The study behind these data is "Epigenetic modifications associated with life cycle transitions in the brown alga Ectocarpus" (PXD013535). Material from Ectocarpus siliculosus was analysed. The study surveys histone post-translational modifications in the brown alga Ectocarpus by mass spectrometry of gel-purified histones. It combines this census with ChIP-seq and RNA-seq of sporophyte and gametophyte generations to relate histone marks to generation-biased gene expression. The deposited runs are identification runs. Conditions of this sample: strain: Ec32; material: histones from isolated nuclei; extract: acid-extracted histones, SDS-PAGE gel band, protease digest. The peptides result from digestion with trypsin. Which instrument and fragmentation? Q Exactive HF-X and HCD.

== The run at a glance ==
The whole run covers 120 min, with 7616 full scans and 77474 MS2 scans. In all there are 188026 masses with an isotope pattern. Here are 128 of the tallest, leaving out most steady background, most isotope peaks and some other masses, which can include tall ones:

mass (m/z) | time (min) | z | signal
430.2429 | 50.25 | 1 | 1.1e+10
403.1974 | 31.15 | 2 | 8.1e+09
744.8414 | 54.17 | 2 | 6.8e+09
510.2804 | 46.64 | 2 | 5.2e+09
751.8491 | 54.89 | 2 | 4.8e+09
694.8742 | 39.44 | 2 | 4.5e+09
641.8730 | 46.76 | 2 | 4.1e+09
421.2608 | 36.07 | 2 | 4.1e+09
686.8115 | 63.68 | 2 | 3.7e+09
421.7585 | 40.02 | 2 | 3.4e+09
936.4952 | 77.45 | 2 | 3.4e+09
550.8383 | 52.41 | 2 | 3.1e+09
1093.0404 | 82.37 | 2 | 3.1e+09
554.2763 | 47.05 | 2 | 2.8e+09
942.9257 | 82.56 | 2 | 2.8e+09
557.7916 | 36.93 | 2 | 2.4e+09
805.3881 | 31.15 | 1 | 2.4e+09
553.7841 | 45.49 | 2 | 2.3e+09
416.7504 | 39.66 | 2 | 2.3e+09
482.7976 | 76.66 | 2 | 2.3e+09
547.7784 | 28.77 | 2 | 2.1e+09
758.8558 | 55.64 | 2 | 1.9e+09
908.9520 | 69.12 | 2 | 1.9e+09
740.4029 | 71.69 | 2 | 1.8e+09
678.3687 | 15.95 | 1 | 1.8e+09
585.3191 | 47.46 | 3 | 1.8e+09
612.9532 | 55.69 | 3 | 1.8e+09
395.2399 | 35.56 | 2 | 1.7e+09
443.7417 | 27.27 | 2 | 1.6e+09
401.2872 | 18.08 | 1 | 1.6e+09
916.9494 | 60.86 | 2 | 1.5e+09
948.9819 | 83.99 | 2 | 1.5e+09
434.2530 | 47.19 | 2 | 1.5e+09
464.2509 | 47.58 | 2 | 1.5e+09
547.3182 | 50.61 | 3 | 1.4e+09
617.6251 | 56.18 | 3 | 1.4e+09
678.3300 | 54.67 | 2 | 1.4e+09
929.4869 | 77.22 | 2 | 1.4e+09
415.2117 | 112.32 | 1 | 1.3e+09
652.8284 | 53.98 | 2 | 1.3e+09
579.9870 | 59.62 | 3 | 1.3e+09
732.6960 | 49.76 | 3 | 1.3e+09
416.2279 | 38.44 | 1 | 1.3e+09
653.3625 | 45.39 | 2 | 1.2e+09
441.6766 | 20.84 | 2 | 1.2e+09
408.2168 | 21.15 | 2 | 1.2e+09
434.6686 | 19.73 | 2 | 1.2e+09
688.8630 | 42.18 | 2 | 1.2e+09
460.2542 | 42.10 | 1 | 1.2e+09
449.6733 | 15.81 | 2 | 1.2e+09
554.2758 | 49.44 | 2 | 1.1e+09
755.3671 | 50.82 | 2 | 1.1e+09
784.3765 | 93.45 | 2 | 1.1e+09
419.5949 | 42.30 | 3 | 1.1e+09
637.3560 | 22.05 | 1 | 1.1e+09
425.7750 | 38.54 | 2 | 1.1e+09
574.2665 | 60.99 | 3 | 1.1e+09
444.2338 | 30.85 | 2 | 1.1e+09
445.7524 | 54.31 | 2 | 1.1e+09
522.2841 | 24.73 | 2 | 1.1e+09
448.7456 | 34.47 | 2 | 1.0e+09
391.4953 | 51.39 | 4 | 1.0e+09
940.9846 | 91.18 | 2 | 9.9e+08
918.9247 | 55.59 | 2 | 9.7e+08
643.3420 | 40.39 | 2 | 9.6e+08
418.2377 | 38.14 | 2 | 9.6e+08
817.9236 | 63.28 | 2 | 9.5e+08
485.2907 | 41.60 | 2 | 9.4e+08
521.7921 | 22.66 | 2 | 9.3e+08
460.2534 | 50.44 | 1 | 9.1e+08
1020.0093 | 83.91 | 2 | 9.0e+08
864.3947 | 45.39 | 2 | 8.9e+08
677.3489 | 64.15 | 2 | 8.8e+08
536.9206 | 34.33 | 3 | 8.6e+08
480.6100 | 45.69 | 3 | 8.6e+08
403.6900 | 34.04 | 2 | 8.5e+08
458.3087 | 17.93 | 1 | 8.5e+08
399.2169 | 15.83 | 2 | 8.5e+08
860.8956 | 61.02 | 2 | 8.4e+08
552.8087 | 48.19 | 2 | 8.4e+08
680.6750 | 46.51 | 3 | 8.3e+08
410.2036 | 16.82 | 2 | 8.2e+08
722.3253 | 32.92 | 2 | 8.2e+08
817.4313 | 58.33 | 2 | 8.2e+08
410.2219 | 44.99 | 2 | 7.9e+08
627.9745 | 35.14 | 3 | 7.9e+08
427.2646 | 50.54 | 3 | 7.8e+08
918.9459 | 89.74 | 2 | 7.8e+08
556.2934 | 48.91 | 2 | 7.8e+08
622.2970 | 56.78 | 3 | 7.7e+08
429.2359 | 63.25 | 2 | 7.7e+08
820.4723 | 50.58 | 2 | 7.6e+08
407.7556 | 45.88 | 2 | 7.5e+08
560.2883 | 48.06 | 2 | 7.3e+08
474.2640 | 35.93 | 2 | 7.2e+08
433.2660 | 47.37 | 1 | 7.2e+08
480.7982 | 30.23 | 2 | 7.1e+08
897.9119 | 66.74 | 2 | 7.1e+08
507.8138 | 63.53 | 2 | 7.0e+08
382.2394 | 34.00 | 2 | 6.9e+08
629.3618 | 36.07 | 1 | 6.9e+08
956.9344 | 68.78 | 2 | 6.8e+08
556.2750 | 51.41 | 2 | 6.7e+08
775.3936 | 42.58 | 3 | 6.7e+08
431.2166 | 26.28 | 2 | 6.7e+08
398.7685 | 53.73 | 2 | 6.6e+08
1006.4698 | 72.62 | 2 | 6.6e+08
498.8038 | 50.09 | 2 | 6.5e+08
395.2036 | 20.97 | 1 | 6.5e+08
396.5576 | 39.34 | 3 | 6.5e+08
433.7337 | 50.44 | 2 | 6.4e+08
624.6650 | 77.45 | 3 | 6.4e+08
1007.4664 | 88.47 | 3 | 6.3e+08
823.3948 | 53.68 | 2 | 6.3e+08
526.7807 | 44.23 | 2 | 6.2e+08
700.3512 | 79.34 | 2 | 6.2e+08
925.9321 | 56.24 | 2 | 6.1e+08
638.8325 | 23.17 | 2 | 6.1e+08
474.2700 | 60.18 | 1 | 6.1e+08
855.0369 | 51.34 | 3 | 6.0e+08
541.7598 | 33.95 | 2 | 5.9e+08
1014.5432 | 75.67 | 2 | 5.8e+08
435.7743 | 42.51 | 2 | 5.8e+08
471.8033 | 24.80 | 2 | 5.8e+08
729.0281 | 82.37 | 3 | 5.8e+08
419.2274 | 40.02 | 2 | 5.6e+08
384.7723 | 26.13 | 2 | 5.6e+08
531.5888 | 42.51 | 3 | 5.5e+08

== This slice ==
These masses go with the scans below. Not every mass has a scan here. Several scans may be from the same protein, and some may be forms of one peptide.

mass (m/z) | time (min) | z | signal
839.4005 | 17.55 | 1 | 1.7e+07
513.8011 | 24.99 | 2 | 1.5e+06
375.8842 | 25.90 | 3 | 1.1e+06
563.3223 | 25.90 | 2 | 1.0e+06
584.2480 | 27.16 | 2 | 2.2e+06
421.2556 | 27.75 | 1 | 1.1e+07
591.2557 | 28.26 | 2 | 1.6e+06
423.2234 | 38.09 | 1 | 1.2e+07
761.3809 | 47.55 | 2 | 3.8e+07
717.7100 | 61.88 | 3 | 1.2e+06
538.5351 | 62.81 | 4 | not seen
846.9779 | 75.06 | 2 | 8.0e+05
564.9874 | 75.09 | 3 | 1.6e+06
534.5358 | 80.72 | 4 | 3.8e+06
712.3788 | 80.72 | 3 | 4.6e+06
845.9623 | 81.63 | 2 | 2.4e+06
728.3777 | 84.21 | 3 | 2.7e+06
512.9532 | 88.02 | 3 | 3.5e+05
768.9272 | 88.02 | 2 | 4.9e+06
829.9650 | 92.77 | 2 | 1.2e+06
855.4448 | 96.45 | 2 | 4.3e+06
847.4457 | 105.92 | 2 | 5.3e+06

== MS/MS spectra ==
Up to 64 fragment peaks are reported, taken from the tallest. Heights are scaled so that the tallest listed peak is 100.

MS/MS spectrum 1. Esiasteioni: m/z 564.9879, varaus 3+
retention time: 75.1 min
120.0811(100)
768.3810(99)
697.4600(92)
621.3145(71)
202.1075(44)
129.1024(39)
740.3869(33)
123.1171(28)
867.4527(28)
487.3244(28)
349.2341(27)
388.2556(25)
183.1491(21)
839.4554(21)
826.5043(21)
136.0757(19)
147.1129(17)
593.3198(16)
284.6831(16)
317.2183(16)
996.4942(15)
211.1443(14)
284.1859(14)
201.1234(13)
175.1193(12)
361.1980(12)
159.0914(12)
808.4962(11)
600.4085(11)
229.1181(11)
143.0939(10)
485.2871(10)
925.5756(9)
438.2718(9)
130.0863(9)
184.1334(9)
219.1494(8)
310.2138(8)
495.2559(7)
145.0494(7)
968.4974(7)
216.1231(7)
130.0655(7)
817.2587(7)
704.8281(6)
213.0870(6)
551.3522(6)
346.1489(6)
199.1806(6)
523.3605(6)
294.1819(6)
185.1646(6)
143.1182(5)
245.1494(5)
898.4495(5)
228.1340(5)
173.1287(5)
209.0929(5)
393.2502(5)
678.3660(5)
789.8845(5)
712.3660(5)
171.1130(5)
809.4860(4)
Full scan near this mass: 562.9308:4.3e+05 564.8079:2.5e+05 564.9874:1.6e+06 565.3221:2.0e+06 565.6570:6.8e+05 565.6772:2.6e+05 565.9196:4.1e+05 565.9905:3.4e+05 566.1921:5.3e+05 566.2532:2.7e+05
Top candidate: RFGPYFVEPIVAGLK
Chance of being right: 99%
Interpreted peaks: y1 (147.1129) | y3 (317.2183) | y4 (388.2556) | y5 (487.3244) | y6 (600.4085) | y7 (697.4600) | y7(2+) (349.2341) | y8 (826.5043) | y9 (925.5756) | b3 (361.1980) | b5 (621.3145) | b6 (768.3810) | b7 (867.4527) | b8 (996.4942) | y1-H2O (129.1024) | y1-NH3 (130.0863) | y8-H2O (808.4962) | a5 (593.3198) | a6 (740.3869) | a7 (839.4554) | a8 (968.4974) | int VA-CO (143.1182) | int VA (171.1130) | int PI-CO (183.1491) | int VE-CO (201.1234) | int PI (211.1443) | int VAG (228.1340) | int VE (229.1181) | int PIV (310.2138) | int PIVAG (438.2718) | int PIVAGL (551.3522) | immonium F (120.0811) | immonium Y (136.0757)

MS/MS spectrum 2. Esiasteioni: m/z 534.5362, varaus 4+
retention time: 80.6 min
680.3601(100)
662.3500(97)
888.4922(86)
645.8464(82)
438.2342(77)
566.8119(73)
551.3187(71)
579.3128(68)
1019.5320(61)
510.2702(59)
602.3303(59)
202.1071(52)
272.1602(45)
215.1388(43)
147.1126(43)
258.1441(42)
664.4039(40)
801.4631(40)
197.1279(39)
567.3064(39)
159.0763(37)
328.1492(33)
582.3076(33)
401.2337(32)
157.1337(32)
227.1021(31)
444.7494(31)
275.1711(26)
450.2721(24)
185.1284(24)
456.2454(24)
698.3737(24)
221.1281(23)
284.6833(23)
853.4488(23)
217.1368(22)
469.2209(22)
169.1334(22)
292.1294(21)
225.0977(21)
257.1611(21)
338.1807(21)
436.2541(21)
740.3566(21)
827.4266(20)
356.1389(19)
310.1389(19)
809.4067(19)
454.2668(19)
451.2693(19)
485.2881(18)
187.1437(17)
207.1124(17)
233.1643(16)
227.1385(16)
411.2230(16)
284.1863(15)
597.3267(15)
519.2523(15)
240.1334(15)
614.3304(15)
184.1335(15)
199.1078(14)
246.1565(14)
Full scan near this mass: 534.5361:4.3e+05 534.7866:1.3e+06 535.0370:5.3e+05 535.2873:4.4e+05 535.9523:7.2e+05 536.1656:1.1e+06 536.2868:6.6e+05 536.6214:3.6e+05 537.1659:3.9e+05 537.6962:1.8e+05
Top candidate: EIKPETFSALMSHILYQK
Chance of being right: 99%
Interpreted peaks: y1 (147.1126) | y2 (275.1711) | y3 (438.2342) | y4 (551.3187) | y5 (664.4039) | y6 (801.4631) | y6(2+) (401.2337) | y7 (888.4922) | y7(2+) (444.7494) | y8 (1019.5320) | y8(2+) (510.2702) | y9(2+) (566.8119) | y10(2+) (602.3303) | y11(2+) (645.8464) | b5 (597.3267) | b6 (698.3737) | y2-H2O (257.1611) | y2-NH3 (258.1441) | b4-H2O (450.2721) | b5-H2O (579.3128) | b6-H2O (680.3601) | b7-H2O (827.4266) | a2 (215.1388) | int AL-CO (157.1337) | int SA (159.0763) | int AL (185.1284) | int PE-CO (199.1078) | int SH (225.0977) | int PE (227.1021) | int SAL (272.1602) | int YQ (292.1294) | int PET-H2O (310.1389) | int PET (328.1492) | int SHI (338.1807) | int MSH (356.1389) | int SHIL (451.2693) | int KPET (456.2454) | int LMSH (469.2209)

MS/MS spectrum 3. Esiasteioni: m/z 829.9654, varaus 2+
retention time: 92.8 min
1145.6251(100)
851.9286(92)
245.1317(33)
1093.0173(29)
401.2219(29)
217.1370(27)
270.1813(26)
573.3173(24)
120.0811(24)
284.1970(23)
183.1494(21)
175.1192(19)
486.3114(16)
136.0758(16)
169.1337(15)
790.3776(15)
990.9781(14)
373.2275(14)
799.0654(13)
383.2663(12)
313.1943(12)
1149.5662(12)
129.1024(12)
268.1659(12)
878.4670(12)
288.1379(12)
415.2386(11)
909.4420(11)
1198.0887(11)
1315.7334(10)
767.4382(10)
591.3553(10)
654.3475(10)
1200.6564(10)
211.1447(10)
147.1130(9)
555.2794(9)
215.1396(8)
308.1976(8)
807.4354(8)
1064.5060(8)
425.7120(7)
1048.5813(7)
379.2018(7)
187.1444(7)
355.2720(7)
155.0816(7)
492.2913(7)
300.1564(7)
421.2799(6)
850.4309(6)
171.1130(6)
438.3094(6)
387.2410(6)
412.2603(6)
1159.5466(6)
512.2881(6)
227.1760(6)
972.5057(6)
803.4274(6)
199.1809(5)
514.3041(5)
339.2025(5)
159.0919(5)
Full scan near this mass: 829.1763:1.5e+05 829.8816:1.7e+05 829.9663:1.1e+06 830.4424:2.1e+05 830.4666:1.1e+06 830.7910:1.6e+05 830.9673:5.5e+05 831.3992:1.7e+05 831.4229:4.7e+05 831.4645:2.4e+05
Top candidate: LMVGLPGLATDVITMK
Chance of being right: 99%
Interpreted peaks: y1 (147.1130) | y3 (379.2018) | y4 (492.2913) | y5 (591.3553) | y7 (807.4354) | y8 (878.4670) | y10 (1048.5813) | y11 (1145.6251) | y11(2+) (573.3173) | y13 (1315.7334) | b2 (245.1317) | b4 (401.2219) | b5 (514.3041) | y1-H2O (129.1024) | a2 (217.1370) | a4 (373.2275) | a5 (486.3114) | int GLP (268.1659) | int VGL (270.1813) | int MVG (288.1379) | int PGLA (339.2025) | int PGLATD (555.2794)

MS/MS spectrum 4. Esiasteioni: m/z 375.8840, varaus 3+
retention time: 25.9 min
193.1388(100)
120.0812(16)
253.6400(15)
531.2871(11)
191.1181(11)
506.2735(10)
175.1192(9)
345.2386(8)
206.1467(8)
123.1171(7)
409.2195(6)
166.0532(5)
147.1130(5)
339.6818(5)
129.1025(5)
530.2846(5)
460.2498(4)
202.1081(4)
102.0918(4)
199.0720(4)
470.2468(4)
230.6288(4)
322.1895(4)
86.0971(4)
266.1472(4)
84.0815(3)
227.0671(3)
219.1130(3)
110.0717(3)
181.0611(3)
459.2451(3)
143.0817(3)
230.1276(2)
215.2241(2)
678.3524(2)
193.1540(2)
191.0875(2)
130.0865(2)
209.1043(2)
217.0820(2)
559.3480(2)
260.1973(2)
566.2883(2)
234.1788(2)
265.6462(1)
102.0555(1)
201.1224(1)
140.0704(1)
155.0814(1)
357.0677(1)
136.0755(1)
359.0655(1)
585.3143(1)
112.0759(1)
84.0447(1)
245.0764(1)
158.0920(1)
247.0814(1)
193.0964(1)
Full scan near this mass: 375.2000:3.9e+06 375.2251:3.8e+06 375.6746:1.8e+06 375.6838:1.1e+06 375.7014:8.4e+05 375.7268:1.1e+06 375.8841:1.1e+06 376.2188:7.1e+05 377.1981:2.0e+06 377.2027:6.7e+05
Top candidate: ARGGAGPAVELK
Chance of being right: 90%
Interpreted peaks: y1 (147.1130) | y2 (260.1973) | y5 (559.3480) | b6 (470.2468) | y1-H2O (129.1025) | y1-NH3 (130.0865) | immonium E-H2O (84.0447) | immonium K-NH3 (84.0815) | immonium L/I (86.0971) | immonium E (102.0555)

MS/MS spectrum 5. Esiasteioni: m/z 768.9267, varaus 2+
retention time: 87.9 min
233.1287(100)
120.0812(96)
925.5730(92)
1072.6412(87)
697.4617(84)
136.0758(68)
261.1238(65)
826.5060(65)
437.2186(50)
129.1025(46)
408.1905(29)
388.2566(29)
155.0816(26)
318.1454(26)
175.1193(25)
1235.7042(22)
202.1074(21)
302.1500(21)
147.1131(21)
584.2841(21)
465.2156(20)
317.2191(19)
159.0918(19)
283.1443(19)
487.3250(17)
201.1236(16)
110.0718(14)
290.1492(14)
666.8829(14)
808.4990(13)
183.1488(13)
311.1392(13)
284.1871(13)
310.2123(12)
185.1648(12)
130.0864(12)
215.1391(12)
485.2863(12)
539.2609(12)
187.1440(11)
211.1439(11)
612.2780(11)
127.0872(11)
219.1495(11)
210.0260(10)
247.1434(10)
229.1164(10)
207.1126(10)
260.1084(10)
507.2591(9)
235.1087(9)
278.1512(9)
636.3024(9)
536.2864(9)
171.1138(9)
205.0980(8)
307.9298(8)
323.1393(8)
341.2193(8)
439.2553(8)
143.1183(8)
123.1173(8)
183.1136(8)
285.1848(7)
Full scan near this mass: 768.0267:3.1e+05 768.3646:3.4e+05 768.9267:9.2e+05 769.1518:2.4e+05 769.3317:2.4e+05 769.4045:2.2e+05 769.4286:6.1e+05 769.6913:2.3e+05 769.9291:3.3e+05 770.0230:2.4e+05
Against scan 1, the neutral mass is about 156.10 Da lighter. The peaks in common include that scan's y1, y3, y4, y5, y7, y8 and y9. Moved by the same mass: scan 1's b3 to 205.0980 (b2 here), b5 to 465.2156 (b4 here), b6 to 612.2780 (b5 here).
Top candidate: FGPYFVEPIVAGLK
Chance of being right: 99%
Interpreted peaks: y1 (147.1131) | y3 (317.2191) | y4 (388.2566) | y5 (487.3250) | y7 (697.4617) | y8 (826.5060) | y9 (925.5730) | y10 (1072.6412) | y11 (1235.7042) | y12(2+) (666.8829) | b2 (205.0980) | b3 (302.1500) | b4 (465.2156) | b5 (612.2780) | y1-H2O (129.1025) | y1-NH3 (130.0864) | y8-H2O (808.4990) | a4 (437.2186) | a5 (584.2841) | int GP-CO (127.0872) | int VA-CO (143.1183) | int GP (155.0816) | int VA (171.1138) | int PI-CO (183.1488) | int VE-CO (201.1236) | int PI (211.1439) | int FV-CO (219.1495) | int VE (229.1164) | int PY-CO (233.1287) | int FV (247.1434) | int PY (261.1238) | int YF-CO (283.1443) | int PIV (310.2123) | int YF (311.1392) | int GPY (318.1454) | int IVAG (341.2193) | int PYF (408.1905) | int VEPI (439.2553) | int PYFV (507.2591) | int PYFVE (636.3024) | immonium F (120.0812) | immonium Y (136.0758)

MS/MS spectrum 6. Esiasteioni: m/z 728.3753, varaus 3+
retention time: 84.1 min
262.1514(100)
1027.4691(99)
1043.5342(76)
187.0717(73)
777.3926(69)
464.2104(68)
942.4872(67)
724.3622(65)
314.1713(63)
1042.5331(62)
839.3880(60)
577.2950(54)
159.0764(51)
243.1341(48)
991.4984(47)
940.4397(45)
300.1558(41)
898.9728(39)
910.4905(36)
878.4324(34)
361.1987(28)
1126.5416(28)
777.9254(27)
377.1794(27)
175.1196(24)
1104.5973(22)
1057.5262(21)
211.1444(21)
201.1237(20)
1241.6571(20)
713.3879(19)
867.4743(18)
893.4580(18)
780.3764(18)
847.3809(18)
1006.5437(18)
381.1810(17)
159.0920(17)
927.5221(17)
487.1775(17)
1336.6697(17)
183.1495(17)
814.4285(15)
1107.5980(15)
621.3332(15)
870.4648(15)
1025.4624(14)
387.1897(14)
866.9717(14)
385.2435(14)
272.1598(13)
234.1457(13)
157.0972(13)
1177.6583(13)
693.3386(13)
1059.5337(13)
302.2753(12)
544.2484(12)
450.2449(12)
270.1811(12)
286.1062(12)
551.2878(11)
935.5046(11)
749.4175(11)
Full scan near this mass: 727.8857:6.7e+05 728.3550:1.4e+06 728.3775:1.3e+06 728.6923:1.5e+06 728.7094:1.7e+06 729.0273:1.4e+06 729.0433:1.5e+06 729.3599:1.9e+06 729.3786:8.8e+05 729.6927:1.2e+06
Top candidate: DALSGWGGVVHIITPEGIM(+15.99)SK
Chance of being right: 99%
Interpreted peaks: y2 (234.1457) | y3 (381.1810) | y5 (551.2878) | y8 (878.4324) | y10 (1104.5973) | y11 (1241.6571) | y11(2+) (621.3332) | y16(2+) (870.4648) | y17(2+) (898.9728) | y18(2+) (942.4872) | b2 (187.0717) | b3 (300.1558) | b4 (387.1897) | y7-CH4SO (713.3879) | y8-CH4SO (814.4285) | y9-CH4SO (927.5221) | y11-CH4SO (1177.6583) | y17-CH4SO(2+) (866.9717) | y18-CH4SO(2+) (910.4905) | a2 (159.0764) | a3 (272.1598) | int PEGIM(+15.99) (544.2484) | immonium W (159.0920) | y17-CH4SO(2+) isotope (867.4743)
Apparently also in the isolation window: GVIGYTEEPLVSTDFISDSR (3+, m/z 729.03): b2 (157.0972) | y1 (175.1196) | y2 (262.1514) | b3 (270.1811) | y3 (377.1794) | y4 (464.2104) | y5 (577.2950) | y6 (724.3622) | y7 (839.3880) | y8 (940.4397) | y9 (1027.4691) | b10 (1059.5337) | y10 (1126.5416) | y12 (1336.6697)

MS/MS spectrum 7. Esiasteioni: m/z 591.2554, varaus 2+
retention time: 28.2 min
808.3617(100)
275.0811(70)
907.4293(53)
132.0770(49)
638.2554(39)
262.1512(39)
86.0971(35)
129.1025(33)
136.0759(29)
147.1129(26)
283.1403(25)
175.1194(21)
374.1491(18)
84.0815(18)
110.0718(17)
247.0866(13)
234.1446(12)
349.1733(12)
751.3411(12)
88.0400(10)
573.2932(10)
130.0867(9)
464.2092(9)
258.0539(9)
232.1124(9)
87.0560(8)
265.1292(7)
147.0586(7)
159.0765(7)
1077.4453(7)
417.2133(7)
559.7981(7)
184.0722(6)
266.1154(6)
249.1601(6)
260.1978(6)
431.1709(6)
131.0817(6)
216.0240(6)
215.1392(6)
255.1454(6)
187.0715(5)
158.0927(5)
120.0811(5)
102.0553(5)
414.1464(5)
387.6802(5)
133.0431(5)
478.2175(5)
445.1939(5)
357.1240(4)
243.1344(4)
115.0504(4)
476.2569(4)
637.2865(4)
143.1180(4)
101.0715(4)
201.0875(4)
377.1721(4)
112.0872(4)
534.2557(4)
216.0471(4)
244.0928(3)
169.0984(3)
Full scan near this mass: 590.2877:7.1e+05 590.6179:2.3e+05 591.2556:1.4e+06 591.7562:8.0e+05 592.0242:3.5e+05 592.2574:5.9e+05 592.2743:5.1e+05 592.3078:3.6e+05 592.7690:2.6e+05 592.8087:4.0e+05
Top candidate: NC(+57.02)VGIC(+71.04)SDSR
Chance of being right: 90%
Interpreted peaks: y1 (175.1194) | y2 (262.1512) | y4 (464.2092) | y5 (638.2554) | y6 (751.3411) | y7 (808.3617) | y8 (907.4293) | b2 (275.0811) | b3 (374.1491) | b4 (431.1709) | y1-NH3 (158.0927) | b2-NH3 (258.0539) | b3-NH3 (357.1240) | b4-NH3 (414.1464) | a1 (87.0560) | a2 (247.0866) | immonium L/I (86.0971) | immonium D (88.0400) | immonium R-NH3 (112.0872) | immonium C(cam) (133.0431)

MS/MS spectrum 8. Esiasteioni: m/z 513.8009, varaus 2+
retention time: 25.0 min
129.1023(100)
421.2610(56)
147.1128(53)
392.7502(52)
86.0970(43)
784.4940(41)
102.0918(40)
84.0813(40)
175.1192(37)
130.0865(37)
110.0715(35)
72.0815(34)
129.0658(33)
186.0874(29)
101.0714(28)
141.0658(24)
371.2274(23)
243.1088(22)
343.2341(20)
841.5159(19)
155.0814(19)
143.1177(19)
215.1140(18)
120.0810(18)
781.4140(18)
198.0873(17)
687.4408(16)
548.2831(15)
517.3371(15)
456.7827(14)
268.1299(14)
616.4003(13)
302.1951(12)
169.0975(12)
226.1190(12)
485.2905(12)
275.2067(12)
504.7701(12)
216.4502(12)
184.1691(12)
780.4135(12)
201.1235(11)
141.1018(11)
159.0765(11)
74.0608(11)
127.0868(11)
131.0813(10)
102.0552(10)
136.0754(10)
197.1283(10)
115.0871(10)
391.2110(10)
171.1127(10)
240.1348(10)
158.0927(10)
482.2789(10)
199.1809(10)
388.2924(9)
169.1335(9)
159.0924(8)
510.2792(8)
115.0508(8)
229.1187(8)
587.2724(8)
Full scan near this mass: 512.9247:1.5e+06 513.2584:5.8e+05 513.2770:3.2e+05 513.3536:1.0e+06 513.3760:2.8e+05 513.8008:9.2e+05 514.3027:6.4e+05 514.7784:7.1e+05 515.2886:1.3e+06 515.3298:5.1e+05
Top candidate: GGAGPAVELKK
Chance of being right: 99%
Interpreted peaks: y1 (147.1128) | y2 (275.2067) | y3 (388.2924) | y4 (517.3371) | y5 (616.4003) | y6 (687.4408) | y7 (784.4940) | y7(2+) (392.7502) | y8 (841.5159) | y8(2+) (421.2610) | y9(2+) (456.7827) | y10(2+) (485.2905) | b2 (115.0508) | b3 (186.0874) | b4 (243.1088) | y1-H2O (129.1023) | y1-NH3 (130.0865) | a3 (158.0927) | a4 (215.1140) | int AGP (226.1190) | int ELK (371.2274) | immonium V (72.0815) | immonium K-NH3 (84.0813) | immonium L/I (86.0970) | immonium E (102.0552)

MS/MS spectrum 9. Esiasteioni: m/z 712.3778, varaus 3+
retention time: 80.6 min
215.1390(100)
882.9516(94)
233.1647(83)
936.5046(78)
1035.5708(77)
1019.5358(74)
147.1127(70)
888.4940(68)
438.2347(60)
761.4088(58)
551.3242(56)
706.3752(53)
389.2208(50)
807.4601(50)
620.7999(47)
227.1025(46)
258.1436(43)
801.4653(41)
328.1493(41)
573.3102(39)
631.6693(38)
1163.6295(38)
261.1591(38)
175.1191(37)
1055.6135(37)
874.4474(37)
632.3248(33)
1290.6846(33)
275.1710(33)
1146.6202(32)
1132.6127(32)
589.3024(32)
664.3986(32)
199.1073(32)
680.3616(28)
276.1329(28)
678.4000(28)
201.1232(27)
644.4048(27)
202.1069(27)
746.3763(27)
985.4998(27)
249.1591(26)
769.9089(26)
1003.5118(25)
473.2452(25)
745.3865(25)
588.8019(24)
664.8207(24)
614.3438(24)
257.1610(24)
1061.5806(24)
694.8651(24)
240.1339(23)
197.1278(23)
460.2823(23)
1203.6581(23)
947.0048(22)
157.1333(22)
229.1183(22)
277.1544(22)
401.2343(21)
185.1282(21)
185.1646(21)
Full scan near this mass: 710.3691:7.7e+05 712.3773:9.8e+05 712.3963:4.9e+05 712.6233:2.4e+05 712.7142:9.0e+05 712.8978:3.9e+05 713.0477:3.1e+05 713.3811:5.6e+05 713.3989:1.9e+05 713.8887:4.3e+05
The same neutral mass as scan 2, in a different charge state and at about the same time. Shared peaks include scan 2's y2, y3, y4, y5, y6, y6(2+), y7 and y8.
Top candidate: EIKPETFSALMSHILYQK
Chance of being right: 99%
Interpreted peaks: y1 (147.1127) | y2 (275.1710) | y3 (438.2347) | y4 (551.3242) | y5 (664.3986) | y6 (801.4653) | y6(2+) (401.2343) | y7 (888.4940) | y8 (1019.5358) | y9 (1132.6127) | y10 (1203.6581) | y11 (1290.6846) | y13(2+) (769.9089) | y15(2+) (882.9516) | y16(2+) (947.0048) | y16(3+) (631.6693) | b9 (1003.5118) | y2-H2O (257.1610) | y2-NH3 (258.1436) | y15-NH3(2+) (874.4474) | b6-H2O (680.3616) | b9-H2O (985.4998) | a2 (215.1390) | parent-H2O(3+) (706.3752) | int AL-CO (157.1333) | int AL (185.1282) | int PE-CO (199.1073) | int PE (227.1025) | int LY-CO (249.1591) | int LY (277.1544) | int PET (328.1493)

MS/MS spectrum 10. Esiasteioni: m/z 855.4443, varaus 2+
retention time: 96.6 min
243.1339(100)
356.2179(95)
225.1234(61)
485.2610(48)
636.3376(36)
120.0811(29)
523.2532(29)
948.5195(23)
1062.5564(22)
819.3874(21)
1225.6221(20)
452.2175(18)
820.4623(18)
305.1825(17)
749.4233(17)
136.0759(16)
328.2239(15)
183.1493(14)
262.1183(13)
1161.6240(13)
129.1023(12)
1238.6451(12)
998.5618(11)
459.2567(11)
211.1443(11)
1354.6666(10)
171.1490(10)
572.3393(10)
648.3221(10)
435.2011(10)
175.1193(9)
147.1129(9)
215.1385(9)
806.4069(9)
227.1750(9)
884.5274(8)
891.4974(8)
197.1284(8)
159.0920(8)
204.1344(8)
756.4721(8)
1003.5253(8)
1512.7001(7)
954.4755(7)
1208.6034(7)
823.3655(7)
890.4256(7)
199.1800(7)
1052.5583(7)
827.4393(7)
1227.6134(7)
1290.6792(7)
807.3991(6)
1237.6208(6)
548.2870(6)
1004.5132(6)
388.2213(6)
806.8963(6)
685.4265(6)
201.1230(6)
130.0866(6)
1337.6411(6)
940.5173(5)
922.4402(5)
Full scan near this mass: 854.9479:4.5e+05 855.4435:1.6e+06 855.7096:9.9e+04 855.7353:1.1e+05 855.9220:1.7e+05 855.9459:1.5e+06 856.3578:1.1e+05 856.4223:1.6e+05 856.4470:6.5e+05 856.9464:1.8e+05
Top candidate: (+42.01)-SILEYNGAAILAM(+15.99)TGK
Chance of being right: 99%
Interpreted peaks: y1 (147.1129) | y2 (204.1344) | y3 (305.1825) | y4 (452.2175) | y5 (523.2532) | y6 (636.3376) | y7 (749.4233) | y8 (820.4623) | y9 (891.4974) | y10 (948.5195) | y11 (1062.5564) | y12 (1225.6221) | y13 (1354.6666) | b2 (243.1339) | b3 (356.2179) | b4 (485.2610) | b5 (648.3221) | b7 (819.3874) | b8 (890.4256) | y1-H2O (129.1023) | y1-NH3 (130.0866) | y4-CH4SO (388.2213) | y5-CH4SO (459.2567) | y6-CH4SO (572.3393) | y7-CH4SO (685.4265) | y11-CH4SO (998.5618) | y12-CH4SO (1161.6240) | y12-NH3 (1208.6034) | y13-NH3 (1337.6411) | b2-H2O (225.1234) | a2 (215.1385) | a3 (328.2239) | int IL-CO (199.1800) | int IL (227.1750) | immonium Y (136.0759)

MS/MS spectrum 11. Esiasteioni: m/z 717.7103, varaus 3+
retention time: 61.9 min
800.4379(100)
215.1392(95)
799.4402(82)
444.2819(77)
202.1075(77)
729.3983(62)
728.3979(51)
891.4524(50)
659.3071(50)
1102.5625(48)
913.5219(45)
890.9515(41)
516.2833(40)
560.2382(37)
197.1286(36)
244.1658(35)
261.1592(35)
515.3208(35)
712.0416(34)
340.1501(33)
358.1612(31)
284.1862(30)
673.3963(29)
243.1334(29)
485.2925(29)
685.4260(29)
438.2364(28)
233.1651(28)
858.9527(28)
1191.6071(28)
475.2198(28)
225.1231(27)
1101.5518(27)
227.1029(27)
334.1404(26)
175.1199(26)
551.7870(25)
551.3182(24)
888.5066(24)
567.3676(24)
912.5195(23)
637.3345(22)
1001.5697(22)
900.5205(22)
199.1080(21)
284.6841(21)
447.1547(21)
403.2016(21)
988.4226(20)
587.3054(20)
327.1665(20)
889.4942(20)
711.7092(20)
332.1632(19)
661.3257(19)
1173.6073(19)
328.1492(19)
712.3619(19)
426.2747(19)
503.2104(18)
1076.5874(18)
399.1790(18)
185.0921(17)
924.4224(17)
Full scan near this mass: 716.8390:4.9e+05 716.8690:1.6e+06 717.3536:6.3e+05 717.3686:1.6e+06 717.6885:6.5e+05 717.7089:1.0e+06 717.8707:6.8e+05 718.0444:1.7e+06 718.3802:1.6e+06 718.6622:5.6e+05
Relative to scan 2, the neutral mass is about 15.99 Da heavier. Shared peaks include scan 2's y3, y4 and y7.
Top candidate: EIKPETFSALM(+15.99)SHILYQK
Chance of being right: 90%
Interpreted peaks: y3 (438.2364) | y4 (551.3182) | y7 (888.5066) | y15(2+) (890.9515) | b2 (243.1334) | y15-CH4SO(2+) (858.9527) | b2-H2O (225.1231) | a2 (215.1392) | parent-H2O(3+) (711.7092) | parent-NH3(3+) (712.0416) | y15(2+) isotope (891.4524)

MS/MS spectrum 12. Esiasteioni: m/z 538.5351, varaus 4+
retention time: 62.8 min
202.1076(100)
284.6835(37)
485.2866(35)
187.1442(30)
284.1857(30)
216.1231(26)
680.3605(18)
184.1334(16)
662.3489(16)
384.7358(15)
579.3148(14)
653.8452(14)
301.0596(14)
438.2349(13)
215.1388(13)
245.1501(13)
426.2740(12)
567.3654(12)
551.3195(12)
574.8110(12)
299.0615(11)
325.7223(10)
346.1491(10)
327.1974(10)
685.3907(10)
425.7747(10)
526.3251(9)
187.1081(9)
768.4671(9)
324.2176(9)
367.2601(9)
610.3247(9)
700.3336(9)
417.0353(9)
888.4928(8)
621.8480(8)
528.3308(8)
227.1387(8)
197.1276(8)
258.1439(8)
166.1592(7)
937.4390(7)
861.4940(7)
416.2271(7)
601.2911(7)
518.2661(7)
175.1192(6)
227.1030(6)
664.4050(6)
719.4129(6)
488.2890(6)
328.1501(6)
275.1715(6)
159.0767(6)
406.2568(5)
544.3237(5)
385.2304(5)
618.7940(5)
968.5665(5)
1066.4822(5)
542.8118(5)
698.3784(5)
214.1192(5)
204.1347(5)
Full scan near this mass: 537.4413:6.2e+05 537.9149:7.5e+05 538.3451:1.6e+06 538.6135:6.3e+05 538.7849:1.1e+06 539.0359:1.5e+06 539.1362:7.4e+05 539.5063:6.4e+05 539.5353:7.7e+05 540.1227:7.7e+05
The same neutral mass as scan 11, in a different charge state. Shared peaks include that scan's y3, y4 and y7.
Top candidate: EIKPETFSALM(+15.99)SHILYQK
Chance of being right: 99%
Interpreted peaks: y2 (275.1715) | y3 (438.2349) | y4 (551.3195) | y5 (664.4050) | y7 (888.4928) | y8(2+) (518.2661) | y9(2+) (574.8110) | y10(2+) (610.3247) | y11(2+) (653.8452) | b6 (698.3784) | y2-NH3 (258.1439) | y9-CH4SO(2+) (542.8118) | y11-CH4SO(2+) (621.8480) | b5-H2O (579.3148) | b6-H2O (680.3605) | a2 (215.1388)

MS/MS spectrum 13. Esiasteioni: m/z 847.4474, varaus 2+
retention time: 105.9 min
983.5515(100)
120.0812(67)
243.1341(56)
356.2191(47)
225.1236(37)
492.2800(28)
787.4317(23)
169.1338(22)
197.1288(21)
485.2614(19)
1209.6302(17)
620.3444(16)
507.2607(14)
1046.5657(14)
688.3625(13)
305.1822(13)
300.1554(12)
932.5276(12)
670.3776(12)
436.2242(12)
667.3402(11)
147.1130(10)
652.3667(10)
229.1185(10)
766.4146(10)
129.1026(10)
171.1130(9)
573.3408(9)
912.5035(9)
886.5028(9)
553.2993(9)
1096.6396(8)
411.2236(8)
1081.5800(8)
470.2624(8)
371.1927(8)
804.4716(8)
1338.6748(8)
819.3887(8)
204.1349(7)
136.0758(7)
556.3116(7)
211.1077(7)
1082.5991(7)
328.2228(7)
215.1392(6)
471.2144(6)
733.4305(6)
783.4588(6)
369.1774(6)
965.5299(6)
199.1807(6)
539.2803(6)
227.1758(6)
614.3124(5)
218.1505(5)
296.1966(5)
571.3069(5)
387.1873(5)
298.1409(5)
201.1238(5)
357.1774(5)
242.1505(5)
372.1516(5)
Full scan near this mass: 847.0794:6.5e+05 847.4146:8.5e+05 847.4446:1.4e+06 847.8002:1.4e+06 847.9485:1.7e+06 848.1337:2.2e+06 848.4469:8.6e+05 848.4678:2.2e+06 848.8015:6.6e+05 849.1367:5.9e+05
Relative to scan 10, this peptide measures about 15.99 Da lighter. The peaks in common include that scan's b2, b3, b4, b7, y1, y2 and y3. Moved by the same mass: scan 10's y4 to 436.2242, y5 to 507.2607, y6 to 620.3444, y7 to 733.4305, y8 to 804.4716.
Top candidate: (+42.01)-SILEYNGAAILAMTGK
Chance of being right: 99%
Interpreted peaks: y1 (147.1130) | y2 (204.1349) | y3 (305.1822) | y4 (436.2242) | y5 (507.2607) | y6 (620.3444) | y7 (733.4305) | y8 (804.4716) | y10 (932.5276) | y11 (1046.5657) | y12 (1209.6302) | y13 (1338.6748) | b2 (243.1341) | b3 (356.2191) | b4 (485.2614) | b7 (819.3887) | y1-H2O (129.1026) | b2-H2O (225.1236) | a2 (215.1392) | a3 (328.2228) | immonium Y (136.0758)
Apparently also in the isolation window: LGAEVTVLEALDKFLPAADEQIAK (3+, m/z 847.80): b2 (171.1130) | y2 (218.1505) | b3 (242.1505) | b4 (371.1927) | b5 (470.2624) | b6 (571.3069) | b7 (670.3776) | b8 (783.4588) | b9 (912.5035)

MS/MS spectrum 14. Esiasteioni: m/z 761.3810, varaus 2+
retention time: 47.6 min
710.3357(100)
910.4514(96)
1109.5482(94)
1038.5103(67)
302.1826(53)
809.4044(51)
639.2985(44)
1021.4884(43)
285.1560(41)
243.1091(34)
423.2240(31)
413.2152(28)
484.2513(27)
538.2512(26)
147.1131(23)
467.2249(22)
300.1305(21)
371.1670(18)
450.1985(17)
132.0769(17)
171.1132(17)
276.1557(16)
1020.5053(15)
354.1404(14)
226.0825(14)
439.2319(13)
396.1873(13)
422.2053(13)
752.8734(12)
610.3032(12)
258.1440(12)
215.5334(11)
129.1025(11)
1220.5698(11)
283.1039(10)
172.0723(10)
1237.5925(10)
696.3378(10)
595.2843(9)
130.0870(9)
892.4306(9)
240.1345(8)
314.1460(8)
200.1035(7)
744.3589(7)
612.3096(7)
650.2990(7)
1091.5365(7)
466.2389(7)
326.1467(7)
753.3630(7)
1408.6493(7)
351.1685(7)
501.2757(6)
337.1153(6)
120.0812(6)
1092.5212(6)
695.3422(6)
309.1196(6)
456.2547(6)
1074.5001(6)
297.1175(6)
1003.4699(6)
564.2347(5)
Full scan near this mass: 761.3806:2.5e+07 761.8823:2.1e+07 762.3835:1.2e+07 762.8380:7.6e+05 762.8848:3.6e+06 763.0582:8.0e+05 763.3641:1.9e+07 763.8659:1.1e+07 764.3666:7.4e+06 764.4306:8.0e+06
Top candidate: LGNQAQTVATDFEK
Chance of being right: 99%
Interpreted peaks: y1 (147.1131) | y2 (276.1557) | y3 (423.2240) | y4 (538.2512) | y5 (639.2985) | y6 (710.3357) | y7 (809.4044) | y8 (910.4514) | y9 (1038.5103) | y10 (1109.5482) | b2 (171.1132) | b3 (285.1560) | b4 (413.2152) | b5 (484.2513) | b6 (612.3096) | y1-H2O (129.1025) | y1-NH3 (130.0870) | y2-H2O (258.1440) | y9-H2O (1020.5053) | y9-NH3 (1021.4884) | y10-H2O (1091.5365) | y10-NH3 (1092.5212) | y11-NH3 (1220.5698) | y11-H2O(2+) (610.3032) | b4-NH3 (396.1873) | b5-H2O (466.2389) | b5-NH3 (467.2249) | b6-NH3 (595.2843) | b7-H2O (695.3422) | b7-NH3 (696.3378) | a5 (456.2547) | parent-NH3(2+) (752.8734) | int GN (172.0723) | int QA (200.1035) | int NQ (243.1091) | int GNQ (300.1305) | int NQA (314.1460) | int GNQA (371.1670) | immonium F (120.0812)

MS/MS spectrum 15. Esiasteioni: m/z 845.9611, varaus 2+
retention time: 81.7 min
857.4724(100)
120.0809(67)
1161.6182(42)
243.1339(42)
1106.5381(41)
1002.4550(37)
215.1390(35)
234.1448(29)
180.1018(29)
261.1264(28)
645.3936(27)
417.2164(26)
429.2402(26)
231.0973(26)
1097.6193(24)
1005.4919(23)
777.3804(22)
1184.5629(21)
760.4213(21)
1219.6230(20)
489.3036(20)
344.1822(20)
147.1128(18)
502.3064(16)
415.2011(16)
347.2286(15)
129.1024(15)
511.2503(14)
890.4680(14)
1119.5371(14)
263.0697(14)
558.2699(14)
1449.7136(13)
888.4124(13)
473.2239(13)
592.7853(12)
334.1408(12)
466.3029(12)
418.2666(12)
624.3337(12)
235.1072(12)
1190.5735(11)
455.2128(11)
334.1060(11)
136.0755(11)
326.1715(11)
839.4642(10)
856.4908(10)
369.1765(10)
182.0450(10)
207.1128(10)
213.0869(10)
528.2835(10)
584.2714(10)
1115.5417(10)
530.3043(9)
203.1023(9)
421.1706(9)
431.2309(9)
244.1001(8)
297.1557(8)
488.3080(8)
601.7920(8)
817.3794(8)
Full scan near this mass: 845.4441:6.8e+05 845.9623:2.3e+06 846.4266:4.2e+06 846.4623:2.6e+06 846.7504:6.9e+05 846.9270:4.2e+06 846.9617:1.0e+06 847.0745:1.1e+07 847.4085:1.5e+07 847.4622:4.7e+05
Top candidate: LM(+15.99)VGLPGLATDVITM(+15.99)K
Chance of being right: 90%
Interpreted peaks: y1 (147.1128) | y11 (1161.6182) | b2 (261.1264) | b4 (417.2164) | b5 (530.3043) | y1-H2O (129.1024) | y11-CH4SO (1097.6193) | b5-CH4SO (466.3029) | a5 (502.3064)

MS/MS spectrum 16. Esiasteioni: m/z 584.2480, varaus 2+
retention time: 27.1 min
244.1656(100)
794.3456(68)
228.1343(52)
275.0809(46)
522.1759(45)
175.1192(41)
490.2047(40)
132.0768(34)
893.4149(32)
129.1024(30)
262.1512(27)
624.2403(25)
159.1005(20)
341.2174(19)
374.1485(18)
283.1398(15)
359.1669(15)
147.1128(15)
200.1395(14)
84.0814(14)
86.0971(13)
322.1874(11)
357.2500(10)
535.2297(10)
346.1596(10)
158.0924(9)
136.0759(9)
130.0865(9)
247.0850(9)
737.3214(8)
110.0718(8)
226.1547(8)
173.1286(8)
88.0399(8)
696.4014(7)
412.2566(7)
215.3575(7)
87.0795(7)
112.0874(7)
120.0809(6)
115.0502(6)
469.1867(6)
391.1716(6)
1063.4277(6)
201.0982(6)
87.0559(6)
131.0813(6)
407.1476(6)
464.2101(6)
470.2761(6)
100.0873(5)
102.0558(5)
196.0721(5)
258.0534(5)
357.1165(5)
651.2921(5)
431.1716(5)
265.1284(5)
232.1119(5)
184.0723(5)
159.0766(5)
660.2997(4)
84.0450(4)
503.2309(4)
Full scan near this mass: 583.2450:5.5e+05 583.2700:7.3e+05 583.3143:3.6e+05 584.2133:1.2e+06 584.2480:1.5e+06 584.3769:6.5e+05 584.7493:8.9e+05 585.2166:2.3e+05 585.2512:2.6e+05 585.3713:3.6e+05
Compared with scan 7, this peptide measures about 14.01 Da lighter. Shared peaks include scan 7's b2, b3, b4, y1, y2 and y4. Shifted by that mass: scan 7's y5 to 624.2403, y6 to 737.3214, y7 to 794.3456, y8 to 893.4149.
Top candidate: NC(+57.02)VGIC(+57.02)SDSR
Chance of being right: 99%
Interpreted peaks: y1 (175.1192) | y2 (262.1512) | y4 (464.2101) | y5 (624.2403) | y6 (737.3214) | y7 (794.3456) | y8 (893.4149) | b2 (275.0809) | b3 (374.1485) | b4 (431.1716) | y1-NH3 (158.0924) | y3-H2O (359.1669) | b2-NH3 (258.0534) | a1 (87.0559) | a2 (247.0850) | immonium L/I (86.0971) | immonium D (88.0399) | immonium R-NH3 (112.0874)

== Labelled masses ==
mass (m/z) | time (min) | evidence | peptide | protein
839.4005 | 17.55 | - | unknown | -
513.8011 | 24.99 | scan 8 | GGAGPAVELKK | All0748 (D8LCB7)
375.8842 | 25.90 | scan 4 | ARGGAGPAVELK | All0748 (D8LCB7)
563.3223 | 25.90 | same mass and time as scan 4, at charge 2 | ARGGAGPAVELK | All0748 (D8LCB7)
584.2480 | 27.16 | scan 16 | NC(+57.02)VGIC(+57.02)SDSR | Proteasome subunit beta (D7FY33)
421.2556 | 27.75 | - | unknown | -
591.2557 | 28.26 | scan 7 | NC(+57.02)VGIC(+71.04)SDSR | Proteasome subunit beta (D7FY33)
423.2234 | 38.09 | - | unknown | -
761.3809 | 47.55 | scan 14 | LGNQAQTVATDFEK | Proteasome subunit beta (D7FY33)
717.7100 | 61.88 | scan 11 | EIKPETFSALM(+15.99)SHILYQK | Proteasome subunit beta (D7FY33)
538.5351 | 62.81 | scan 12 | EIKPETFSALM(+15.99)SHILYQK | Proteasome subunit beta (D7FY33)
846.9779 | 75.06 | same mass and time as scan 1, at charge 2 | RFGPYFVEPIVAGLK | Proteasome subunit beta (D7FY33)
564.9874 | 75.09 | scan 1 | RFGPYFVEPIVAGLK | Proteasome subunit beta (D7FY33)
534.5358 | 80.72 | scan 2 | EIKPETFSALMSHILYQK | Proteasome subunit beta (D7FY33)
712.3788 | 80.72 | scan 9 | EIKPETFSALMSHILYQK | Proteasome subunit beta (D7FY33)
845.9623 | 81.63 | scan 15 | LM(+15.99)VGLPGLATDVITM(+15.99)K | Proteasome subunit beta (D7FY33)
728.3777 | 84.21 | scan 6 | DALSGWGGVVHIITPEGIM(+15.99)SK | Proteasome subunit beta (D7FY33)
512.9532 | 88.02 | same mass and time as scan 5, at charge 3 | FGPYFVEPIVAGLK | Proteasome subunit beta (D7FY33)
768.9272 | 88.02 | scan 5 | FGPYFVEPIVAGLK | Proteasome subunit beta (D7FY33)
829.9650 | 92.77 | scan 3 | LMVGLPGLATDVITMK | Proteasome subunit beta (D7FY33)
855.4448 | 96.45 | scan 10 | (+42.01)-SILEYNGAAILAM(+15.99)TGK | Proteasome subunit beta (D7FY33)
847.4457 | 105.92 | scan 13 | (+42.01)-SILEYNGAAILAMTGK | Proteasome subunit beta (D7FY33)

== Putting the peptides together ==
- Scans 1, 2, 3, 5, 6, 7, 9, 10, 11, 12, 13, 14, 15 and 16: 8 peptides of Proteasome subunit beta (Esi_0339_0017, D7FY33). These scans cover residues 2-41, 49-64, 81-113 and 177-197 of its 204 residues.
- Scans 4 and 8: 2 peptides of All0748 (Esi_0100_0070, D8LCB7). These scans cover residues 99-111 of its 323 residues.